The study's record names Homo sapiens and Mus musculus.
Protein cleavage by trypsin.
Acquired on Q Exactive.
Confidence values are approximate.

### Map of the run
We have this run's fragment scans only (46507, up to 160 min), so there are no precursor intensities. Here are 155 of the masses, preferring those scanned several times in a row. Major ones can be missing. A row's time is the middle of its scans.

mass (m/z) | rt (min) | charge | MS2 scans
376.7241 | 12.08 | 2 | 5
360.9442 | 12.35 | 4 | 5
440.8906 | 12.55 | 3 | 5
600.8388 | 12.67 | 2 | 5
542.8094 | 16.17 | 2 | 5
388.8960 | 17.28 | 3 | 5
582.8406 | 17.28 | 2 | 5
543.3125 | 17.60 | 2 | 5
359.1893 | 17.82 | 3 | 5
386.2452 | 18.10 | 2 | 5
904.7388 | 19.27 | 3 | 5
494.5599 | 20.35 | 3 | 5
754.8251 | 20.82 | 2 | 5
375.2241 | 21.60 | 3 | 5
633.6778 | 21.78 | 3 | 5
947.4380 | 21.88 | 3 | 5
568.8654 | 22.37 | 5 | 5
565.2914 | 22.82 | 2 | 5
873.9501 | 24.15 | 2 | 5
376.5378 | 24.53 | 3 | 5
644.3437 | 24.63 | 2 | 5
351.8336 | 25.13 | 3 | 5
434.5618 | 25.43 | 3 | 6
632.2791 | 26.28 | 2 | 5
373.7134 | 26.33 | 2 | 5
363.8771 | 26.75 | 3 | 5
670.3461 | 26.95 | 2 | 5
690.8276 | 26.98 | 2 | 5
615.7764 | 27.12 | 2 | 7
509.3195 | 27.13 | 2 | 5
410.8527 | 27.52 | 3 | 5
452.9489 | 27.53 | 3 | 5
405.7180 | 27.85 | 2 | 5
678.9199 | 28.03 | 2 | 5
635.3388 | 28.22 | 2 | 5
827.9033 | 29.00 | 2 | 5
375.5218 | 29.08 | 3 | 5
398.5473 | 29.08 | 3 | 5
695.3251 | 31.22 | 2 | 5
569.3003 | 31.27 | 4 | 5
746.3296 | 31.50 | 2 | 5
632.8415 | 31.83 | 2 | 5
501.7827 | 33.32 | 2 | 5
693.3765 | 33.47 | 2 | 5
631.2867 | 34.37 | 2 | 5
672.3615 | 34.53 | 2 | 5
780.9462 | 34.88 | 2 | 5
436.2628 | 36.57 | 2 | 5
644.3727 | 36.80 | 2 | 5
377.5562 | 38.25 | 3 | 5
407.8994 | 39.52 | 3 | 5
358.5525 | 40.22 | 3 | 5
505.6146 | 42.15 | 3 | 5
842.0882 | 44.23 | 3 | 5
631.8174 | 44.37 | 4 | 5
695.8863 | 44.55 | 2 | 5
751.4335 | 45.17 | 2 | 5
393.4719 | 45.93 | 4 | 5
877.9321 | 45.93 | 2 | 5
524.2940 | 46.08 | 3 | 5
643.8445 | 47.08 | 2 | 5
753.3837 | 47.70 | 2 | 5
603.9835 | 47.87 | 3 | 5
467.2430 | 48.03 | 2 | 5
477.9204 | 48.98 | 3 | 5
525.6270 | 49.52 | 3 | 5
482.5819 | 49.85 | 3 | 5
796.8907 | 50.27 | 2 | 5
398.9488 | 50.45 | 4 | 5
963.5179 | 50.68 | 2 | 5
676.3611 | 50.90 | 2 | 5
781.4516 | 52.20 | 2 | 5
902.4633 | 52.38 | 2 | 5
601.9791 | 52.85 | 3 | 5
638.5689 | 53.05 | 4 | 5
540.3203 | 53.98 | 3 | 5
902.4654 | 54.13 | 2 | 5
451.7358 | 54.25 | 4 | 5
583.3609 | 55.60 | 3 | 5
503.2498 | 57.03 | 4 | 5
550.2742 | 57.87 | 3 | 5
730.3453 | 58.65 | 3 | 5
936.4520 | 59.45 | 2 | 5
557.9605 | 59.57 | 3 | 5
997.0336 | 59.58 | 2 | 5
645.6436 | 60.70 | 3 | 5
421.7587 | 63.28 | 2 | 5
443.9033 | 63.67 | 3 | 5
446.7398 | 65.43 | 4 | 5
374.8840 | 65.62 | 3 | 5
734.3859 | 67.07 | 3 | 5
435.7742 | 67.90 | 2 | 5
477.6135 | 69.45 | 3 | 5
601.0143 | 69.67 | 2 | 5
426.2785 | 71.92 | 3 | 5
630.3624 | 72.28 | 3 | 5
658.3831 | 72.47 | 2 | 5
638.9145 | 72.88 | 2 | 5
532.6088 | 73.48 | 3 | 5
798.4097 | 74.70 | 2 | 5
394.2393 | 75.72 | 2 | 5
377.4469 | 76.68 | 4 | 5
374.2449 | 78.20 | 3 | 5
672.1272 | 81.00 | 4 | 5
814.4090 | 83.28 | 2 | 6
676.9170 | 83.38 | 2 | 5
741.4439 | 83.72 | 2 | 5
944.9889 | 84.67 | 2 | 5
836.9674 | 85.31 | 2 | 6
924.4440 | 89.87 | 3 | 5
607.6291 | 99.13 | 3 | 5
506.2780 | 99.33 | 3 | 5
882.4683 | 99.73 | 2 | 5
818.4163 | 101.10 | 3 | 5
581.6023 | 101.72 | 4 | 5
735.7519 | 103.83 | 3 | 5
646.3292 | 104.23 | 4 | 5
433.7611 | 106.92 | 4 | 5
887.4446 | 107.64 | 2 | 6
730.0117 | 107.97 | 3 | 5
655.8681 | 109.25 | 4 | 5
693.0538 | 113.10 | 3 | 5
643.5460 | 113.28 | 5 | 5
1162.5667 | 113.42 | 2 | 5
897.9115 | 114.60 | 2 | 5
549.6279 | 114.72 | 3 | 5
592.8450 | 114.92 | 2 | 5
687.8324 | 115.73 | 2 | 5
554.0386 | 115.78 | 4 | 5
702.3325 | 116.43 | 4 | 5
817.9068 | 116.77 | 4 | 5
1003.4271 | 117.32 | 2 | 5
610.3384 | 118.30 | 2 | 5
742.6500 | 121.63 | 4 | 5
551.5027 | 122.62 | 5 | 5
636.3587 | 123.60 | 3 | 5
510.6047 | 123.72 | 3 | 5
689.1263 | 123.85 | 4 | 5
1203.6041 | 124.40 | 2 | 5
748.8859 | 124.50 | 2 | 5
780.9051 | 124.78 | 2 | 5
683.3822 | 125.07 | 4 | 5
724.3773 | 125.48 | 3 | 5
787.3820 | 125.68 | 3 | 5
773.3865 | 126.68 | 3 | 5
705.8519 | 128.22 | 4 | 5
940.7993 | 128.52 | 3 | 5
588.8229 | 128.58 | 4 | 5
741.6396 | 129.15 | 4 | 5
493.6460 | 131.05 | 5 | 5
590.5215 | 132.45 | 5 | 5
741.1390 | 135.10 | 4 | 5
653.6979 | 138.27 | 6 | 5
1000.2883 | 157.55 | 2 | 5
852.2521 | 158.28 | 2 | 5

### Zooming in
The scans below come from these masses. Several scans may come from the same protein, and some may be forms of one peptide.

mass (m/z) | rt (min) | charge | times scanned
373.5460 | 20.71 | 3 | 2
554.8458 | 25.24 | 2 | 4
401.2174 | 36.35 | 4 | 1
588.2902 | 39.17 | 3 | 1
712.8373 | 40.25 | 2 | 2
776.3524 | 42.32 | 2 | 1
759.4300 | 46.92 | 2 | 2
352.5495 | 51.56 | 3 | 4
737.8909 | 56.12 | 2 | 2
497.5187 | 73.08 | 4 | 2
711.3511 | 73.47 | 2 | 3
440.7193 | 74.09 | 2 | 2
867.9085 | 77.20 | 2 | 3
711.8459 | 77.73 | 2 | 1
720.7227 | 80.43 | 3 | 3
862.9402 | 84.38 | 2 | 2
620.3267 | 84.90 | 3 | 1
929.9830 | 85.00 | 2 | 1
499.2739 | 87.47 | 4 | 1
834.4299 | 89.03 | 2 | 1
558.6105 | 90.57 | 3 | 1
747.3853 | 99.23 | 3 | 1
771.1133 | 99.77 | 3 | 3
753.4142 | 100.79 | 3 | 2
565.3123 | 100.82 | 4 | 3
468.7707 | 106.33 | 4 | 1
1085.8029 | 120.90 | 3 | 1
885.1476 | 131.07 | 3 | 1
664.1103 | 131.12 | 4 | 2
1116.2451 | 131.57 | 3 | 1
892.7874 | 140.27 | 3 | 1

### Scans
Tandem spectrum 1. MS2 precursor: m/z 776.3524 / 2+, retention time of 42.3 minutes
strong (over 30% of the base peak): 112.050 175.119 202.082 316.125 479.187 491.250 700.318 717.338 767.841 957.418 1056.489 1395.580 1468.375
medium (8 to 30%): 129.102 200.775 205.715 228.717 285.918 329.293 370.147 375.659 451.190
What each peak is:
175.12  y1+
491.25  y3+
717.34  y5+
202.08  b2+
316.13  b3+
479.19  b4+
700.32  y5-NH3+
957.42  y7-NH3+
1056.49  y8-NH3+
451.19  a4+
767.84  precursor-NH3++
Ranked matches:
1. SNNYVQEPEC[+57.0215]RR, confident, 99%

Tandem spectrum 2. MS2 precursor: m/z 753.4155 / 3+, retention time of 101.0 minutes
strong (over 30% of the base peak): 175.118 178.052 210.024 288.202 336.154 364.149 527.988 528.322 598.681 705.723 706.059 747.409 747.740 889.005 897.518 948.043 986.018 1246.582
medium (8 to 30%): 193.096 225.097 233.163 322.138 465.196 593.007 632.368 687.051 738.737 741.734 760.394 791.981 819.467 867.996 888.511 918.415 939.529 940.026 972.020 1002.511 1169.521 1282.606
What each peak is:
175.12  y1+
288.20  y2+
528.32  y8++
897.52  y14++
948.04  y15++
632.37  y15+++
705.72  y17+++
364.15  b3+
465.20  b4+
986.02  b16++
888.51  y14-H2O++
889.01  y14-NH3++
939.53  y15-NH3++
336.15  a3+
747.41  precursor-H2O+++
747.74  precursor-NH3+++
322.14  int(GYT)
706.06  y17+++ isotope
940.03  y15-NH3++ isotope
Ranked matches:
1. [+42.0106]-TGYTPDEKLRLQQLRELR, probable, 90%

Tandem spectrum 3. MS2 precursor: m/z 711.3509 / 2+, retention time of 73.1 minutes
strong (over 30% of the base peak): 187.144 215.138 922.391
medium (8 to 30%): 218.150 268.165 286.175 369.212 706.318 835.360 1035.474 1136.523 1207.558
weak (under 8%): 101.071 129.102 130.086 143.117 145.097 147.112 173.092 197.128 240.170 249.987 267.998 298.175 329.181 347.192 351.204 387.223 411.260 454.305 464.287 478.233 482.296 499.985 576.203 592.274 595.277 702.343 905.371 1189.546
What each peak is:
147.11  y1+
218.15  y2+
347.19  y3+
478.23  y4+
592.27  y5+
706.32  y6+
835.36  y7+
922.39  y8+
1035.47  y9+
1136.52  y10+
1207.56  y11+
215.14  b2+
286.18  b3+
387.22  b4+
129.10  y1-H2O+
130.09  y1-NH3+
329.18  y3-H2O+
905.37  y8-NH3+
1189.55  y11-H2O+
595.28  y11-H2O++
197.13  b2-H2O+
268.17  b3-H2O+
369.21  b4-H2O+
482.30  b5-H2O+
187.14  a2+
702.34  precursor-H2O++
145.10  int(AT-CO)
173.09  int(AT)
Ranked matches:
1. TLATLSENNMEAK, confident, 99%

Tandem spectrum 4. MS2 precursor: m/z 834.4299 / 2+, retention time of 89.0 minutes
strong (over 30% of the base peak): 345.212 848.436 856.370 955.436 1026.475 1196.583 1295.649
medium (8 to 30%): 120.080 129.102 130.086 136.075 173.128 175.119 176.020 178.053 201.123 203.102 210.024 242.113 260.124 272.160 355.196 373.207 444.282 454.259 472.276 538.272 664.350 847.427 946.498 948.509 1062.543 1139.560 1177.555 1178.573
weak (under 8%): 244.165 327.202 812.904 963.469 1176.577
What each peak is:
175.12  y1+
538.27  y4+
856.37  y7+
955.44  y8+
1026.48  y9+
1139.56  y10+
1196.58  y11+
1295.65  y12+
203.10  b2+
260.12  b3+
373.21  b4+
472.28  b5+
1178.57  y11-H2O+
242.11  b3-H2O+
355.20  b4-H2O+
345.21  a4+
444.28  a5+
272.16  int(TGL)
327.20  int(GLVG)
Ranked matches:
1. TTGLVGLAVCNTPHER, confident, 99%

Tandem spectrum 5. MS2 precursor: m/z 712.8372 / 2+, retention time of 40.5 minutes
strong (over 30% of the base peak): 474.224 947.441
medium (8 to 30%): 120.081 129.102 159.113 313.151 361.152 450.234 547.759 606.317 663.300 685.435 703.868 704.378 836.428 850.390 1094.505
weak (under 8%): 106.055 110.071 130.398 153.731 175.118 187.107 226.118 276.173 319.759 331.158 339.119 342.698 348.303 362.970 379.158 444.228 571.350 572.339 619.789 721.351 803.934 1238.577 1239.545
What each peak is:
175.12  y1+
606.32  y5+
721.35  y6+
850.39  y7+
947.44  y8+
474.22  y8++
1094.51  y9+
547.76  y9++
1238.58  y11+
619.79  y11++
663.30  y12++
187.11  b2+
331.16  b4+
226.12  b3-H2O+
313.15  b4-H2O+
159.11  a2+
379.16  int(SGSF)
120.08  imm F
Ranked matches:
1. VSGSFPEDSSKER, confident, 99%

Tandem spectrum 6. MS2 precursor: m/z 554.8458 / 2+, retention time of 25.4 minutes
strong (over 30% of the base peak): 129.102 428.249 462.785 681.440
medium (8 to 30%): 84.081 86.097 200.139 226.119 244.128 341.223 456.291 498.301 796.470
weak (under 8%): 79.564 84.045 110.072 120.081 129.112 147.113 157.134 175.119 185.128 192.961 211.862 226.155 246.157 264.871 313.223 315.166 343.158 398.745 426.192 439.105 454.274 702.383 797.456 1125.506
What each peak is:
175.12  y1+
456.29  y4+
681.44  y6+
341.22  y6++
796.47  y7+
462.79  y8++
498.30  y9++
185.13  b2+
313.22  b3+
428.25  b4+
454.27  y8-NH3++
157.13  a2+
200.14  int(AK)
226.16  int(PK)
244.13  int(KD)
315.17  int(AKD)
84.08  imm K-NH3
86.10  imm L/I
129.11  imm R
Ranked matches:
1. LAKDPKPAIR, confident, 99%

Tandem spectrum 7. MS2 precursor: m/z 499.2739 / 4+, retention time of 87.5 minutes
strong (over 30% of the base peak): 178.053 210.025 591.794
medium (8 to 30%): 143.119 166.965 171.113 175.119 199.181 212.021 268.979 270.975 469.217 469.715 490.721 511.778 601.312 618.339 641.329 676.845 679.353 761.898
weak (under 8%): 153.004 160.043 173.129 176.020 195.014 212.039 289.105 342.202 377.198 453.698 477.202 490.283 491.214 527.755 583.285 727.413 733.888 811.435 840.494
What each peak is:
175.12  y1+
511.78  y8++
591.79  y9++
641.33  y10++
676.85  y11++
761.90  y13++
811.44  y14++
583.29  y9-NH3++
Ranked matches:
1. TTGLVGLAVC[+57.0215]NTPHERLR, probable, 90%

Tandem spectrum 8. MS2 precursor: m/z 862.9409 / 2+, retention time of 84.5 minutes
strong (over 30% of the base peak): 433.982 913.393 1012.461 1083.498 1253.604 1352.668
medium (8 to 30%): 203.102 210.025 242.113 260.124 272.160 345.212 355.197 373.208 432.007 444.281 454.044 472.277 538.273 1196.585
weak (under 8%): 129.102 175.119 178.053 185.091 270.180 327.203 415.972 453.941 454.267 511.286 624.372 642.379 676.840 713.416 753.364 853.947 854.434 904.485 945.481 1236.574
Against scan 4, this peptide measures about 57.02 Da heavier. Recurring here: scan 4's b2+, b3+, b4+, b5+, y1+ and y4+. Shifted by that mass: scan 4's y7+ to 913.39, y8+ to 1012.46, y9+ to 1083.50, y10+ to 1196.59, y11+ to 1253.60.
What each peak is:
175.12  y1+
538.27  y4+
753.36  y6+
913.39  y7+
1012.46  y8+
1083.50  y9+
1196.59  y10+
1253.60  y11+
1352.67  y12+
676.84  y12++
203.10  b2+
260.12  b3+
373.21  b4+
472.28  b5+
642.38  b7+
713.42  b8+
1236.57  y11-NH3+
185.09  b2-H2O+
242.11  b3-H2O+
355.20  b4-H2O+
454.27  b5-H2O+
511.29  b6-H2O+
624.37  b7-H2O+
345.21  a4+
444.28  a5+
854.43  precursor-NH3++
270.18  int(GLV)
272.16  int(TGL)
327.20  int(GLVG)
Ranked matches:
1. TTGLVGLAVC[+57.0215]NTPHER, confident, 99%

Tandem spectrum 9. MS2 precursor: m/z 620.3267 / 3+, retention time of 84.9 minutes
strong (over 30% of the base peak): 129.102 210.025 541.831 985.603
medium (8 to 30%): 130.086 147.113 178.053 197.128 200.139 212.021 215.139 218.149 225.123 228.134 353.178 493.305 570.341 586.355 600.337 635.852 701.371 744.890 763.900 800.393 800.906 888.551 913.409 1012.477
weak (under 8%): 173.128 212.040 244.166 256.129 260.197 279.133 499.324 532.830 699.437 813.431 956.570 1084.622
What each peak is:
147.11  y1+
260.20  y2+
499.32  y5+
586.36  y6+
699.44  y7+
956.57  y9+
1084.62  y10+
600.34  y11++
635.85  y12++
701.37  y13++
744.89  y14++
800.39  b15++
129.10  y1-H2O+
130.09  y1-NH3+
225.12  b2-H2O+
353.18  b3-H2O+
215.14  a2+
256.13  int(SPA)
Ranked matches:
1. ELQSMADQEKISPAALK, confident, 99%

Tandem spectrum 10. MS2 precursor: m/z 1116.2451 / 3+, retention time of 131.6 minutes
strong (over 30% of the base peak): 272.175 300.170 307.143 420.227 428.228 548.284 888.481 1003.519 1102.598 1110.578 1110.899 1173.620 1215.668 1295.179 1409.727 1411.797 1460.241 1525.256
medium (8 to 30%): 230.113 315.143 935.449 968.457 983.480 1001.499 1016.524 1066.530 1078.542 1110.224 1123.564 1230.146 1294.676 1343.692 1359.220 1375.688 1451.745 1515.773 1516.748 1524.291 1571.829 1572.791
What each peak is:
307.14  y2+
420.23  y3+
548.28  y4+
888.48  y7+
1003.52  y8+
1102.60  y9+
1215.67  y10+
1411.80  y12+
1571.83  y13+
1173.62  y19++
1230.15  y20++
1294.68  y21++
1359.22  y22++
1409.73  y23++
1460.24  y24++
1524.29  y25++
1016.52  y25+++
1078.54  y26+++
300.17  b2+
428.23  b3+
1001.50  b8+
968.46  b15++
1066.53  b17++
1343.69  b22++
1451.75  y24-NH3++
1515.77  y25-NH3++
983.48  b8-H2O+
272.18  a2+
1110.22  precursor-H2O+++
1110.58  precursor-NH3+++
230.11  int(QT)
315.14  int(WQ)
1295.18  y21++ isotope
Ranked matches:
1. LWQTTEEIPKRETYC[+57.0215]PVIVDNLIQLC[+57.0215]K, confident, 99%

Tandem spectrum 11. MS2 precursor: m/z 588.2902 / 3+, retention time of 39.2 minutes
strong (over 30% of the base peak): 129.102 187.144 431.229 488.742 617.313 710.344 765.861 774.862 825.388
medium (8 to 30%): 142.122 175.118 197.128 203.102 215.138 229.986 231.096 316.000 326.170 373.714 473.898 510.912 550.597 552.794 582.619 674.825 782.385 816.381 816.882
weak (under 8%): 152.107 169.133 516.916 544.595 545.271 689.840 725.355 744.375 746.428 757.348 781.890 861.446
What each peak is:
175.12  y1+
746.43  y6+
373.71  y6++
861.45  y7+
431.23  y7++
488.74  y8++
552.79  y9++
617.31  y10++
674.83  y11++
710.34  y12++
473.90  y12+++
774.86  y13++
825.39  y14++
550.60  y14+++
215.14  b2+
765.86  y13-H2O++
816.38  y14-H2O++
816.88  y14-NH3++
197.13  b2-H2O+
326.17  b3-H2O+
187.14  a2+
582.62  precursor-NH3+++
203.10  int(TE-CO)
231.10  int(TE)
Ranked matches:
1. ITEADEKN[+0.9840]DRTSLNR, confident, 99%

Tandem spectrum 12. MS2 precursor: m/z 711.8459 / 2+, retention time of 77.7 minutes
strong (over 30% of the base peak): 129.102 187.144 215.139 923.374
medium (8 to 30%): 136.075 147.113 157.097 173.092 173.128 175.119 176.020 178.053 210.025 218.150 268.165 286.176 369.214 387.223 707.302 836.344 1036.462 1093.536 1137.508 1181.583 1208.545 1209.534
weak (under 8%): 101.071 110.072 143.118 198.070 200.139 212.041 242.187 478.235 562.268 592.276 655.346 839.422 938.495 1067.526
Relative to scan 3, the neutral mass is about 0.99 Da heavier. The peaks in common include that scan's b2+, b3+, b4+, y1+, y2+, y4+ and y5+. Shifted by that mass: that scan's y6+ to 707.30, y7+ to 836.34, y8+ to 923.37, y9+ to 1036.46, y10+ to 1137.51.
What each peak is:
147.11  y1+
218.15  y2+
478.24  y4+
592.28  y5+
707.30  y6+
836.34  y7+
923.37  y8+
1036.46  y9+
1137.51  y10+
1208.55  y11+
215.14  b2+
286.18  b3+
387.22  b4+
129.10  y1-H2O+
200.14  y2-H2O+
268.17  b3-H2O+
369.21  b4-H2O+
187.14  a2+
173.09  int(AT)
Ranked matches:
1. TLATLSEN[+0.9840]NMEAK, probable, 90%
2. TLATLSENN[+0.9840]MEAK, unlikely, 5%
The doubt is over which residue is modified.

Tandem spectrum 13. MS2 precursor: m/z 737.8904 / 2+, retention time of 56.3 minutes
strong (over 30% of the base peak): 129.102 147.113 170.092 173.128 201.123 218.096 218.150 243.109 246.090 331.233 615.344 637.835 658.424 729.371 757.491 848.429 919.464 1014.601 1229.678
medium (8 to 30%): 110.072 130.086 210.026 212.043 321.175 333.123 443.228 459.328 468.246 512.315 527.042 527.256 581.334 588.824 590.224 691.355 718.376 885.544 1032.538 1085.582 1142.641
What each peak is:
147.11  y1+
218.15  y2+
331.23  y3+
459.33  y4+
658.42  y6+
757.49  y7+
885.54  y8+
1014.60  y9+
1142.64  y10+
1229.68  y11+
615.34  y11++
246.09  b2+
333.12  b3+
590.22  b5+
129.10  y1-H2O+
130.09  y1-NH3+
201.12  y2-NH3+
218.10  a2+
729.37  precursor-NH3++
Ranked matches:
1. NMSQEQVAQKLAK, confident, 99%

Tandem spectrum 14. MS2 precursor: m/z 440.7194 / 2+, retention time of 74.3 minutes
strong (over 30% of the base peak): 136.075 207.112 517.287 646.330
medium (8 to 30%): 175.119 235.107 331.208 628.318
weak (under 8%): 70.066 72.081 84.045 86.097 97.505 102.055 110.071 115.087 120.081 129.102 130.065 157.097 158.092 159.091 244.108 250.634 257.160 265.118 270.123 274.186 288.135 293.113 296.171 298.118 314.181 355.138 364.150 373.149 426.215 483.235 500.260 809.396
What each peak is:
175.12  y1+
274.19  y2+
331.21  y3+
517.29  y4+
646.33  y5+
809.40  y6+
235.11  b2+
364.15  b3+
158.09  y1-NH3+
257.16  y2-NH3+
314.18  y3-NH3+
500.26  y4-NH3+
250.63  y4-NH3++
628.32  y5-H2O+
207.11  a2+
129.10  int(GV-CO)
157.10  int(GV)
244.11  int(WG)
265.12  int(YE-CO)
293.11  int(YE)
355.14  int(EWG-H2O)
373.15  int(EWG)
72.08  imm V
84.05  imm E-H2O
102.06  imm E
136.08  imm Y
159.09  imm W
Ranked matches:
1. AYEWGVR, confident, 99%

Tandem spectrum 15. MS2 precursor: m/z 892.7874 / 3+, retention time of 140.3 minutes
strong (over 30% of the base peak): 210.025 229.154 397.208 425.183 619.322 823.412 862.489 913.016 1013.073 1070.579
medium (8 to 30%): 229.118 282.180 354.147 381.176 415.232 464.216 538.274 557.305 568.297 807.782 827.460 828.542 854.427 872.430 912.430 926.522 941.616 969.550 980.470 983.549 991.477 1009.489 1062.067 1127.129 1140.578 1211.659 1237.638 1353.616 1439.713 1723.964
What each peak is:
229.15  y2+
415.23  y3+
1140.58  y9+
1237.64  y10+
619.32  y10++
854.43  y14++
557.31  b4+
872.43  b6+
1439.71  b11+
381.18  int(PPAD)
568.30  int(PLVEE)
Ranked matches:
1. EWKLWEPLVEEPPADQWKWPI, probable, 90%

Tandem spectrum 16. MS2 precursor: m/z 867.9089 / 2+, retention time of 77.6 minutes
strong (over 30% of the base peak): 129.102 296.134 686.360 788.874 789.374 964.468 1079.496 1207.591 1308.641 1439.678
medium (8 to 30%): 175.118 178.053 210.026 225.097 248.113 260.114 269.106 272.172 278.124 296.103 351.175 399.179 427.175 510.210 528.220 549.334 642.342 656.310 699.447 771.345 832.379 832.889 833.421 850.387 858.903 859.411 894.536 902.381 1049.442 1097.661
What each peak is:
175.12  y1+
272.17  y2+
686.36  y6+
833.42  y7+
964.47  y8+
1079.50  y9+
1207.59  y10+
1308.64  y11+
1439.68  y12+
788.87  y13++
832.38  y14++
296.13  b3+
427.18  b4+
528.22  b5+
656.31  b6+
771.35  b7+
902.38  b8+
1049.44  b9+
278.12  b3-H2O+
510.21  b5-H2O+
399.18  a4+
858.90  precursor-H2O++
225.10  int(SH)
269.11  int(HM)
789.37  y13++ isotope
859.41  precursor-H2O++ isotope
Ranked matches:
1. ASHMTKDMFPGPYPR, confident, 99%

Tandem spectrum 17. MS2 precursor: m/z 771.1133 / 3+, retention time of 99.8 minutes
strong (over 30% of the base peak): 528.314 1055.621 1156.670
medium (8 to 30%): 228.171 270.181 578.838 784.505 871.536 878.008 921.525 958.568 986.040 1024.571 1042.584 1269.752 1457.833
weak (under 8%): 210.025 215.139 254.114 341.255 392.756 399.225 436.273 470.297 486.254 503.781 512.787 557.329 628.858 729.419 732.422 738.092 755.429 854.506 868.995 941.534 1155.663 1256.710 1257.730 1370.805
What each peak is:
784.51  y7+
392.76  y7++
871.54  y8+
436.27  y8++
958.57  y9+
1055.62  y10+
528.31  y10++
1156.67  y11+
578.84  y11++
1269.75  y12+
1370.81  y13+
1457.83  y14+
729.42  y14++
878.01  y17++
921.53  y18++
986.04  y19++
738.09  y21+++
228.17  b2+
341.26  b3+
470.30  b4+
557.33  b5+
755.43  b7+
854.51  b8+
941.53  b9+
1042.58  b10+
1155.66  b11+
1256.71  b12+
628.86  b12++
869.00  y17-H2O++
1024.57  b10-H2O+
512.79  b10-H2O++
215.14  int(TL)
399.23  int(LTPS)
486.25  int(PTVST)
Ranked matches:
1. VKLESPTVSTLTPSSPGKLLTR, confident, 99%

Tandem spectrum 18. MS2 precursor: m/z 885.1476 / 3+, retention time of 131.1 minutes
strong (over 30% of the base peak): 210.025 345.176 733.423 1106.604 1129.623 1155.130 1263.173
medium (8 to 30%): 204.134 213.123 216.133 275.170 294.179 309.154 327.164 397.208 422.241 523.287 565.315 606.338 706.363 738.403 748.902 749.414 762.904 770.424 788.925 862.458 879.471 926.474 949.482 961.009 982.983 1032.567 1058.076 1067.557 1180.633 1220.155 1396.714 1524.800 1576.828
What each peak is:
204.13  y2+
275.17  y3+
422.24  y4+
523.29  y5+
733.42  y7+
862.46  y8+
1032.57  y10+
1129.62  y11+
565.32  y11++
1058.08  y19++
1106.60  y20++
1155.13  y21++
770.42  y21+++
1263.17  y23++
216.13  b2+
345.18  b3+
749.41  b7+
706.36  b12++
1524.80  b13+
762.90  b13++
961.01  b17++
327.16  b3-H2O+
879.47  precursor-NH3+++
397.21  int(EIPG)
Ranked matches:
1. KSEPPPLDRVYEIPGLEPITFAGK, confident, 99%

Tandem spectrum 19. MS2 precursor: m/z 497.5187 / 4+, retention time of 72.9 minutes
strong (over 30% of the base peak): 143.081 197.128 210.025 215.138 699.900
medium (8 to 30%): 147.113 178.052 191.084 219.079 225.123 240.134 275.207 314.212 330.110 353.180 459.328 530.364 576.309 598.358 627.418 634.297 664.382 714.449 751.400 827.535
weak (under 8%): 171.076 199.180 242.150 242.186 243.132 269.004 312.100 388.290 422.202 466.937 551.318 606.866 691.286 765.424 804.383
Against scan 9, this peptide measures about 128.09 Da heavier. The peaks in common include scan 9's y1+. Shifted by that mass, divided by the ion's charge: scan 9's y2+ to 388.29 (y3+ here), y5+ to 627.42 (y6+ here), y6+ to 714.45 (y7+ here), y7+ to 827.54 (y8+ here), y11++ to 664.38 (y12++ here).
What each peak is:
147.11  y1+
275.21  y2+
388.29  y3+
459.33  y4+
530.36  y5+
627.42  y6+
314.21  y6++
714.45  y7+
827.54  y8+
606.87  y11++
664.38  y12++
699.90  y13++
466.94  y13+++
765.42  y14++
243.13  b2+
598.36  y11-NH3++
225.12  b2-H2O+
353.18  b3-H2O+
215.14  a2+
143.08  int(AA)
191.08  int(SM-CO)
219.08  int(SM)
240.13  int(PAA)
242.15  int(LQ)
242.19  int(KI)
Ranked matches:
1. ELQSMADQEKISPAALKK, confident, 99%

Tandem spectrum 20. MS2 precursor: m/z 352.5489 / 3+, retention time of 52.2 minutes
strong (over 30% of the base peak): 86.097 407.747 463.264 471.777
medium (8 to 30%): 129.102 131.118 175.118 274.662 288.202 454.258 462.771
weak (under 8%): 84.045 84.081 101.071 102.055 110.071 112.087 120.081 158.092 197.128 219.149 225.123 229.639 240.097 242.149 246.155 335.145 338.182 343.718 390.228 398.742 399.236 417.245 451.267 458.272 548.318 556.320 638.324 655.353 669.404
What each peak is:
175.12  y1+
288.20  y2+
417.25  y3+
343.72  y5++
407.75  y6++
471.78  y7++
242.15  b2+
158.09  y1-NH3+
399.24  y3-H2O+
556.32  y4-NH3+
669.40  y5-NH3+
398.74  y6-H2O++
462.77  y7-H2O++
463.26  y7-NH3++
225.12  b2-NH3+
84.05  imm E-H2O
86.10  imm L/I
101.07  imm Q
102.06  imm E
112.09  imm R-NH3
Ranked matches:
1. LQQLRELR, confident, 99%

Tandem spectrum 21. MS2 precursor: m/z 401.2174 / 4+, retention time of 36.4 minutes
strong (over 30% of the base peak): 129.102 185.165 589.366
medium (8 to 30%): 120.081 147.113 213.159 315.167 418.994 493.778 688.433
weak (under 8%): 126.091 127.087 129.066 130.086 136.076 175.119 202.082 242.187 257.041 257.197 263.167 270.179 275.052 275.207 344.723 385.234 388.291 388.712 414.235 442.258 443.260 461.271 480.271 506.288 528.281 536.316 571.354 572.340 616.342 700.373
What each peak is:
147.11  y1+
275.21  y2+
388.29  y3+
589.37  y5+
688.43  y6+
344.72  y6++
129.10  y1-H2O+
130.09  y1-NH3+
257.20  y2-H2O+
571.35  y5-H2O+
572.34  y5-NH3+
315.17  int(SNI)
414.24  int(VSNI)
443.26  int(SNIK)
Ranked matches:
1. TQQQVEAEVSNIKK, probable, 90%

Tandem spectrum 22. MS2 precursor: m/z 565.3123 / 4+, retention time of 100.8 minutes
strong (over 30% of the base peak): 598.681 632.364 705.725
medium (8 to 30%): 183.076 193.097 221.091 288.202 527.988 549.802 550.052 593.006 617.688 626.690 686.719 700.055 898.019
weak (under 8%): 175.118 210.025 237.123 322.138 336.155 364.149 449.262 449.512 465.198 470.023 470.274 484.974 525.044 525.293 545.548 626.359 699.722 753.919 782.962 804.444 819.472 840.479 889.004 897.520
The same neutral mass as scan 2, at another charge and at about the same time. Shared peaks include scan 2's b3+, b4+, y1+, y2+, y14++, y15+++ and y17+++.
What each peak is:
175.12  y1+
288.20  y2+
484.97  y11+++
527.99  y12+++
897.52  y14++
598.68  y14+++
632.36  y15+++
686.72  y16+++
705.73  y17+++
364.15  b3+
465.20  b4+
782.96  y12-NH3++
840.48  y13-NH3++
889.00  y14-NH3++
183.08  b2-H2O+
336.16  a3+
193.10  int(GY-CO)
221.09  int(GY)
322.14  int(GYT)
898.02  y14++ isotope
Ranked matches:
1. [+42.0106]-TGYTPDEKLRLQQLRELR, probable, 90%

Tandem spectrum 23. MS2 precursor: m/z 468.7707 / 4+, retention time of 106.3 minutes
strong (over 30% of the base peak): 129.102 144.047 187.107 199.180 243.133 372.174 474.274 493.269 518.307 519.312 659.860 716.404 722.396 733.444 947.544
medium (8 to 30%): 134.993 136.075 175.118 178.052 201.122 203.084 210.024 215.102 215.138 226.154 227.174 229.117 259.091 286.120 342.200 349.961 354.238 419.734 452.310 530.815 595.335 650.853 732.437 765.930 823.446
What each peak is:
722.40  y6+
947.54  y8+
474.27  y8++
530.82  y9++
595.34  y10++
659.86  y11++
716.40  y12++
765.93  y13++
823.45  y14++
227.17  b2+
342.20  b3+
129.10  y1-H2O+
650.85  y11-H2O++
199.18  a2+
372.17  int(LEE)
136.08  imm Y
Ranked matches:
1. ILDVLEEIPKNAAYRK, confident, 99%

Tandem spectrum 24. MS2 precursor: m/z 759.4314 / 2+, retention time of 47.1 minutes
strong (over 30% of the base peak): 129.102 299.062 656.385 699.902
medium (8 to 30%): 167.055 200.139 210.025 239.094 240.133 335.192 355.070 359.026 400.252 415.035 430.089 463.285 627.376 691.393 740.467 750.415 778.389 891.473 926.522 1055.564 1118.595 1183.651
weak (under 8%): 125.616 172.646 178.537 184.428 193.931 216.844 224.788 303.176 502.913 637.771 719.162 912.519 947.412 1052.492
What each peak is:
335.19  y3+
463.29  y4+
778.39  y7+
891.47  y8+
1118.60  y10+
200.14  b2+
400.25  b4+
627.38  b6+
740.47  b7+
926.52  b9+
1055.56  b10+
1183.65  b11+
656.39  b12++
699.90  b13++
691.39  b13-NH3++
750.42  precursor-H2O++
Ranked matches:
1. KATVNLLGEEKKST, confident, 99%

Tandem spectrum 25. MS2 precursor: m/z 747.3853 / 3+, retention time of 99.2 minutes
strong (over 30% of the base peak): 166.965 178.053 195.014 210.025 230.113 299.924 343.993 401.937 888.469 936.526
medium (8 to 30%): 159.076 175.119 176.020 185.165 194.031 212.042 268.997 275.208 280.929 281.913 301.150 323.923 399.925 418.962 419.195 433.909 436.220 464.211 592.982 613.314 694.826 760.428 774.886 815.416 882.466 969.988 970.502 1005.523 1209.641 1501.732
What each peak is:
275.21  y2+
888.47  y14++
969.99  y15++
1005.52  y16++
159.08  b2+
230.11  b3+
301.15  b4+
464.21  b5+
436.22  a5+
Ranked matches:
1. TGAAYPC[+57.0215]FC[+57.0215]SPQRLELLKK as its M+1 isotope, probable, 90%

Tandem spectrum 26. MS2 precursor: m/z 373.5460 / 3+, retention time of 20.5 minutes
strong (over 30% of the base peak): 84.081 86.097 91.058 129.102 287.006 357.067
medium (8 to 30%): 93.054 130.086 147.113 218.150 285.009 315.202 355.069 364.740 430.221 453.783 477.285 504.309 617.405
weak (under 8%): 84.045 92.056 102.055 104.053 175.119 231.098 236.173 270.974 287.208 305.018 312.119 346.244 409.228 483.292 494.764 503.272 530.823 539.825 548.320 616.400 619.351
What each peak is:
147.11  y1+
218.15  y2+
346.24  y3+
477.29  y4+
548.32  y5+
503.27  y9++
129.10  y1-H2O+
130.09  y1-NH3+
430.22  y8-H2O++
494.76  y9-NH3++
84.05  imm E-H2O
84.08  imm K-NH3
86.10  imm L/I
102.06  imm E
104.05  imm M
Ranked matches:
1. LKEEAAMKAK, confident, 99%

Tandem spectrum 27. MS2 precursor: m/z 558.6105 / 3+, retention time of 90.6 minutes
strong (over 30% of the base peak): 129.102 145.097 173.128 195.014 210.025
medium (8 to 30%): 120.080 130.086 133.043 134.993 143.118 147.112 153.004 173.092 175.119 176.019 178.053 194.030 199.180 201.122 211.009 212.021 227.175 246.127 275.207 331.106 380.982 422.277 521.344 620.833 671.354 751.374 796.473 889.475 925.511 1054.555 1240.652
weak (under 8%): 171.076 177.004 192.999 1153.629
What each peak is:
147.11  y1+
275.21  y2+
422.28  y3+
521.34  y4+
796.47  y6+
925.51  y7+
1054.56  y8+
1153.63  y9+
1240.65  y10+
620.83  y10++
671.35  y11++
751.37  y12++
173.09  b2+
129.10  y1-H2O+
130.09  y1-NH3+
145.10  a2+
120.08  imm F
133.04  imm C(cam)
Ranked matches:
1. TAC[+57.0215]TSVEEFQVFKK, confident, 99%

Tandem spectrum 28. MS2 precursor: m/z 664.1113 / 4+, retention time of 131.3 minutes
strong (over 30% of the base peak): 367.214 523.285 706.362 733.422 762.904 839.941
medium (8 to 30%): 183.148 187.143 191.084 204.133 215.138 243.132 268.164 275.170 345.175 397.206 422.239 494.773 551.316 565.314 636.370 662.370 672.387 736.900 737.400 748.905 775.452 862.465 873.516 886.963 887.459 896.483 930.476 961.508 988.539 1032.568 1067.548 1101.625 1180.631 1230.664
The same neutral mass as scan 18, at another charge and at about the same time. The peaks in common include scan 18's y2+, y3+, y4+, y5+, y7+, y8+, y10+ and y11++.
What each peak is:
204.13  y2+
275.17  y3+
422.24  y4+
523.29  y5+
636.37  y6+
733.42  y7+
367.21  y7++
862.47  y8+
1032.57  y10+
565.31  y11++
345.18  b3+
706.36  b12++
762.90  b13++
839.94  b15++
896.48  b16++
187.14  int(IT-CO)
215.14  int(IT)
243.13  int(EI)
268.16  int(IPG)
397.21  int(EIPG)
Ranked matches:
1. KSEPPPLDRVYEIPGLEPITFAGK, confident, 99%

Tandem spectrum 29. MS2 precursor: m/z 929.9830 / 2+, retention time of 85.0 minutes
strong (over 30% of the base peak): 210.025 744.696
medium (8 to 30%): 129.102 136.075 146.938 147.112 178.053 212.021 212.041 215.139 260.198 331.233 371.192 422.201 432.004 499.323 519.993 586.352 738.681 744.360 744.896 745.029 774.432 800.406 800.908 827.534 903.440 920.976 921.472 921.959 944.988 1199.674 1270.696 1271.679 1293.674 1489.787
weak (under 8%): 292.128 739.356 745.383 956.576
Same neutral mass as scan 9, in a different charge state and at about the same time. Recurring here: scan 9's y1+, y2+, y5+, y6+, y9+ and y14++.
What each peak is:
147.11  y1+
260.20  y2+
331.23  y3+
499.32  y5+
586.35  y6+
827.53  y8+
956.58  y9+
1199.67  y11+
1270.70  y12+
744.90  y14++
371.19  b3+
129.10  y1-H2O+
800.41  y15-NH3++
215.14  a2+
920.98  precursor-H2O++
921.47  precursor-NH3++
800.91  y15-NH3++ isotope
Ranked matches:
1. ELQSMADQEKISPAALK, confident, 99%

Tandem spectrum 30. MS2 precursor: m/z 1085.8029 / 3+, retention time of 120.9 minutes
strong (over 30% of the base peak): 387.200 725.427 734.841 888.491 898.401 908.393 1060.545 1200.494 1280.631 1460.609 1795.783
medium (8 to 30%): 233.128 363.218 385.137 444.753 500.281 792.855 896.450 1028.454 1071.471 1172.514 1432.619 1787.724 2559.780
What each peak is:
387.20  y3+
500.28  y4+
725.43  y6+
363.22  y6++
888.49  y7+
444.75  y7++
1060.55  y9+
1280.63  y11+
734.84  y13++
1795.78  y16+
898.40  y16++
1028.45  y18++
908.39  b7+
1071.47  b8+
1200.49  b9+
1460.61  b11+
1787.72  b14+
1432.62  a11+
385.14  int(PDDG)
Ranked matches:
1. YNMRVEDYEPYPDDGMGYGDYPKLPDR, probable, 90%

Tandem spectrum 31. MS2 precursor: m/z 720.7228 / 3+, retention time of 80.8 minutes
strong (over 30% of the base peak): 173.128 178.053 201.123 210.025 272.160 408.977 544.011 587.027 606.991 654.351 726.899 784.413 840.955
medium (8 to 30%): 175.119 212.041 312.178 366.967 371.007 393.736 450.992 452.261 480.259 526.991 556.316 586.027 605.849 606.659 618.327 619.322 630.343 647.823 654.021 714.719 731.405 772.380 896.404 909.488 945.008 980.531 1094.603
What each peak is:
175.12  y1+
480.26  y4+
654.35  b12++
784.41  b14++
840.96  b15++
714.72  precursor-H2O+++
Ranked matches:
1. LRHSVPSSSQLDFLLAFSR, possible, 60%
2. something unlisted, possible, 40%

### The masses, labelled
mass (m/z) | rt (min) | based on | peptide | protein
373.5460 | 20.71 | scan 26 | LKEEAAMKAK | FAM162A
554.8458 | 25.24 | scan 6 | LAKDPKPAIR | EARS2
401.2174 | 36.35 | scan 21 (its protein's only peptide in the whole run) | TQQQVEAEVSNIKK | Cops7b (rests on one peptide)
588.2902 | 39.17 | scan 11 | ITEADEKN[+0.9840]DRTSLNR | MRPL46
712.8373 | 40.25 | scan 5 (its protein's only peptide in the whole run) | VSGSFPEDSSKER | STX7 (rests on one peptide)
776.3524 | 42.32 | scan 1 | SNNYVQEPEC[+57.0215]RR | MTERF4
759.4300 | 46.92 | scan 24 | KATVNLLGEEKKST | REEP5
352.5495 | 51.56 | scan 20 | LQQLRELR | NDUFB6
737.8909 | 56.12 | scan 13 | NMSQEQVAQKLAK | EARS2
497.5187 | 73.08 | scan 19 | ELQSMADQEKISPAALKK | PYCR2
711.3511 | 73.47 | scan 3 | TLATLSENNMEAK | MRPL46
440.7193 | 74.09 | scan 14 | AYEWGVR | MRPL37
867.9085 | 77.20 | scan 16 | ASHMTKDMFPGPYPR | NDUFB8
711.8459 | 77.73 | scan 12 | TLATLSEN[+0.9840]NMEAK (site uncertain) | MRPL46
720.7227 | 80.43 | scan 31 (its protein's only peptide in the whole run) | LRHSVPSSSQLDFLLAFSR (uncertain) | Grin2c, if the peptide is right (rests on one peptide)
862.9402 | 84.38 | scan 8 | TTGLVGLAVC[+57.0215]NTPHER | NDUFA5
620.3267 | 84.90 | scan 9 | ELQSMADQEKISPAALK | PYCR2
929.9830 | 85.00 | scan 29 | ELQSMADQEKISPAALK | PYCR2
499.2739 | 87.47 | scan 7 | TTGLVGLAVC[+57.0215]NTPHERLR | NDUFA5
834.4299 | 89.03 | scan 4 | TTGLVGLAVCNTPHER | NDUFA5
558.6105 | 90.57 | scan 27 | TAC[+57.0215]TSVEEFQVFKK | MTERF4
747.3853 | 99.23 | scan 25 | TGAAYPC[+57.0215]FC[+57.0215]SPQRLELLKK as its M+1 isotope | EARS2
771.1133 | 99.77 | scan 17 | VKLESPTVSTLTPSSPGKLLTR | PYCR2
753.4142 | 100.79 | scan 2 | [+42.0106]-TGYTPDEKLRLQQLRELR | NDUFB6
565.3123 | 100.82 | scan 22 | [+42.0106]-TGYTPDEKLRLQQLRELR | NDUFB6
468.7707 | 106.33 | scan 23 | ILDVLEEIPKNAAYRK | NDUFA5
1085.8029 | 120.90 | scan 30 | YNMRVEDYEPYPDDGMGYGDYPKLPDR | NDUFB8
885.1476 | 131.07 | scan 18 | KSEPPPLDRVYEIPGLEPITFAGK | MRPL37
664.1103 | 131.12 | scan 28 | KSEPPPLDRVYEIPGLEPITFAGK | MRPL37
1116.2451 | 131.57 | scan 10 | LWQTTEEIPKRETYC[+57.0215]PVIVDNLIQLC[+57.0215]K | MRPL37
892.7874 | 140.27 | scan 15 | EWKLWEPLVEEPPADQWKWPI | NDUFA5

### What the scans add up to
- Scans 1 and 27: 2 peptides of Transcription termination factor 4, mitochondrial (MTERF4, Q7Z6M4). These scans cover residues 60-71 and 305-318 of its 381 residues.
- Scans 2, 20 and 22: 2 peptides of NADH dehydrogenase [ubiquinone] 1 beta subcomplex subunit 6 (NDUFB6, O95139). These scans cover residues 2-19 of its 128 residues.
- Scans 3, 11 and 12: 2 peptides of Large ribosomal subunit protein mL46 (MRPL46, Q9H2W6). These scans cover residues 137-151 and 191-203 of its 279 residues.
- Scans 4, 7, 8, 15 and 23: 4 peptides of NADH dehydrogenase [ubiquinone] 1 alpha subcomplex subunit 5 (NDUFA5, Q16718). These scans cover residues 8-25, 31-46 and 96-116 of its 116 residues.
- Scans 6, 13 and 25: 3 peptides of Nondiscriminating glutamyl-tRNA synthetase EARS2, mitochondrial (EARS2, Q5JPH6). These scans cover residues 134-152 and 169-188 of its 523 residues.
- Scans 9, 17, 19 and 29: 3 peptides of Pyrroline-5-carboxylate reductase 2 (PYCR2, Q96C36). These scans cover residues 267-284 and 290-311 of its 320 residues.
- Scans 10, 14, 18 and 28: 3 peptides of Large ribosomal subunit protein mL37 (MRPL37, Q9BZE1). These scans cover residues 30-36, 40-63 and 163-189 of its 423 residues.
- Scans 16 and 30: 2 peptides of NADH dehydrogenase [ubiquinone] 1 beta subcomplex subunit 8, mitochondrial (NDUFB8, O95169). These scans cover residues 29-43 and 55-81 of its 186 residues.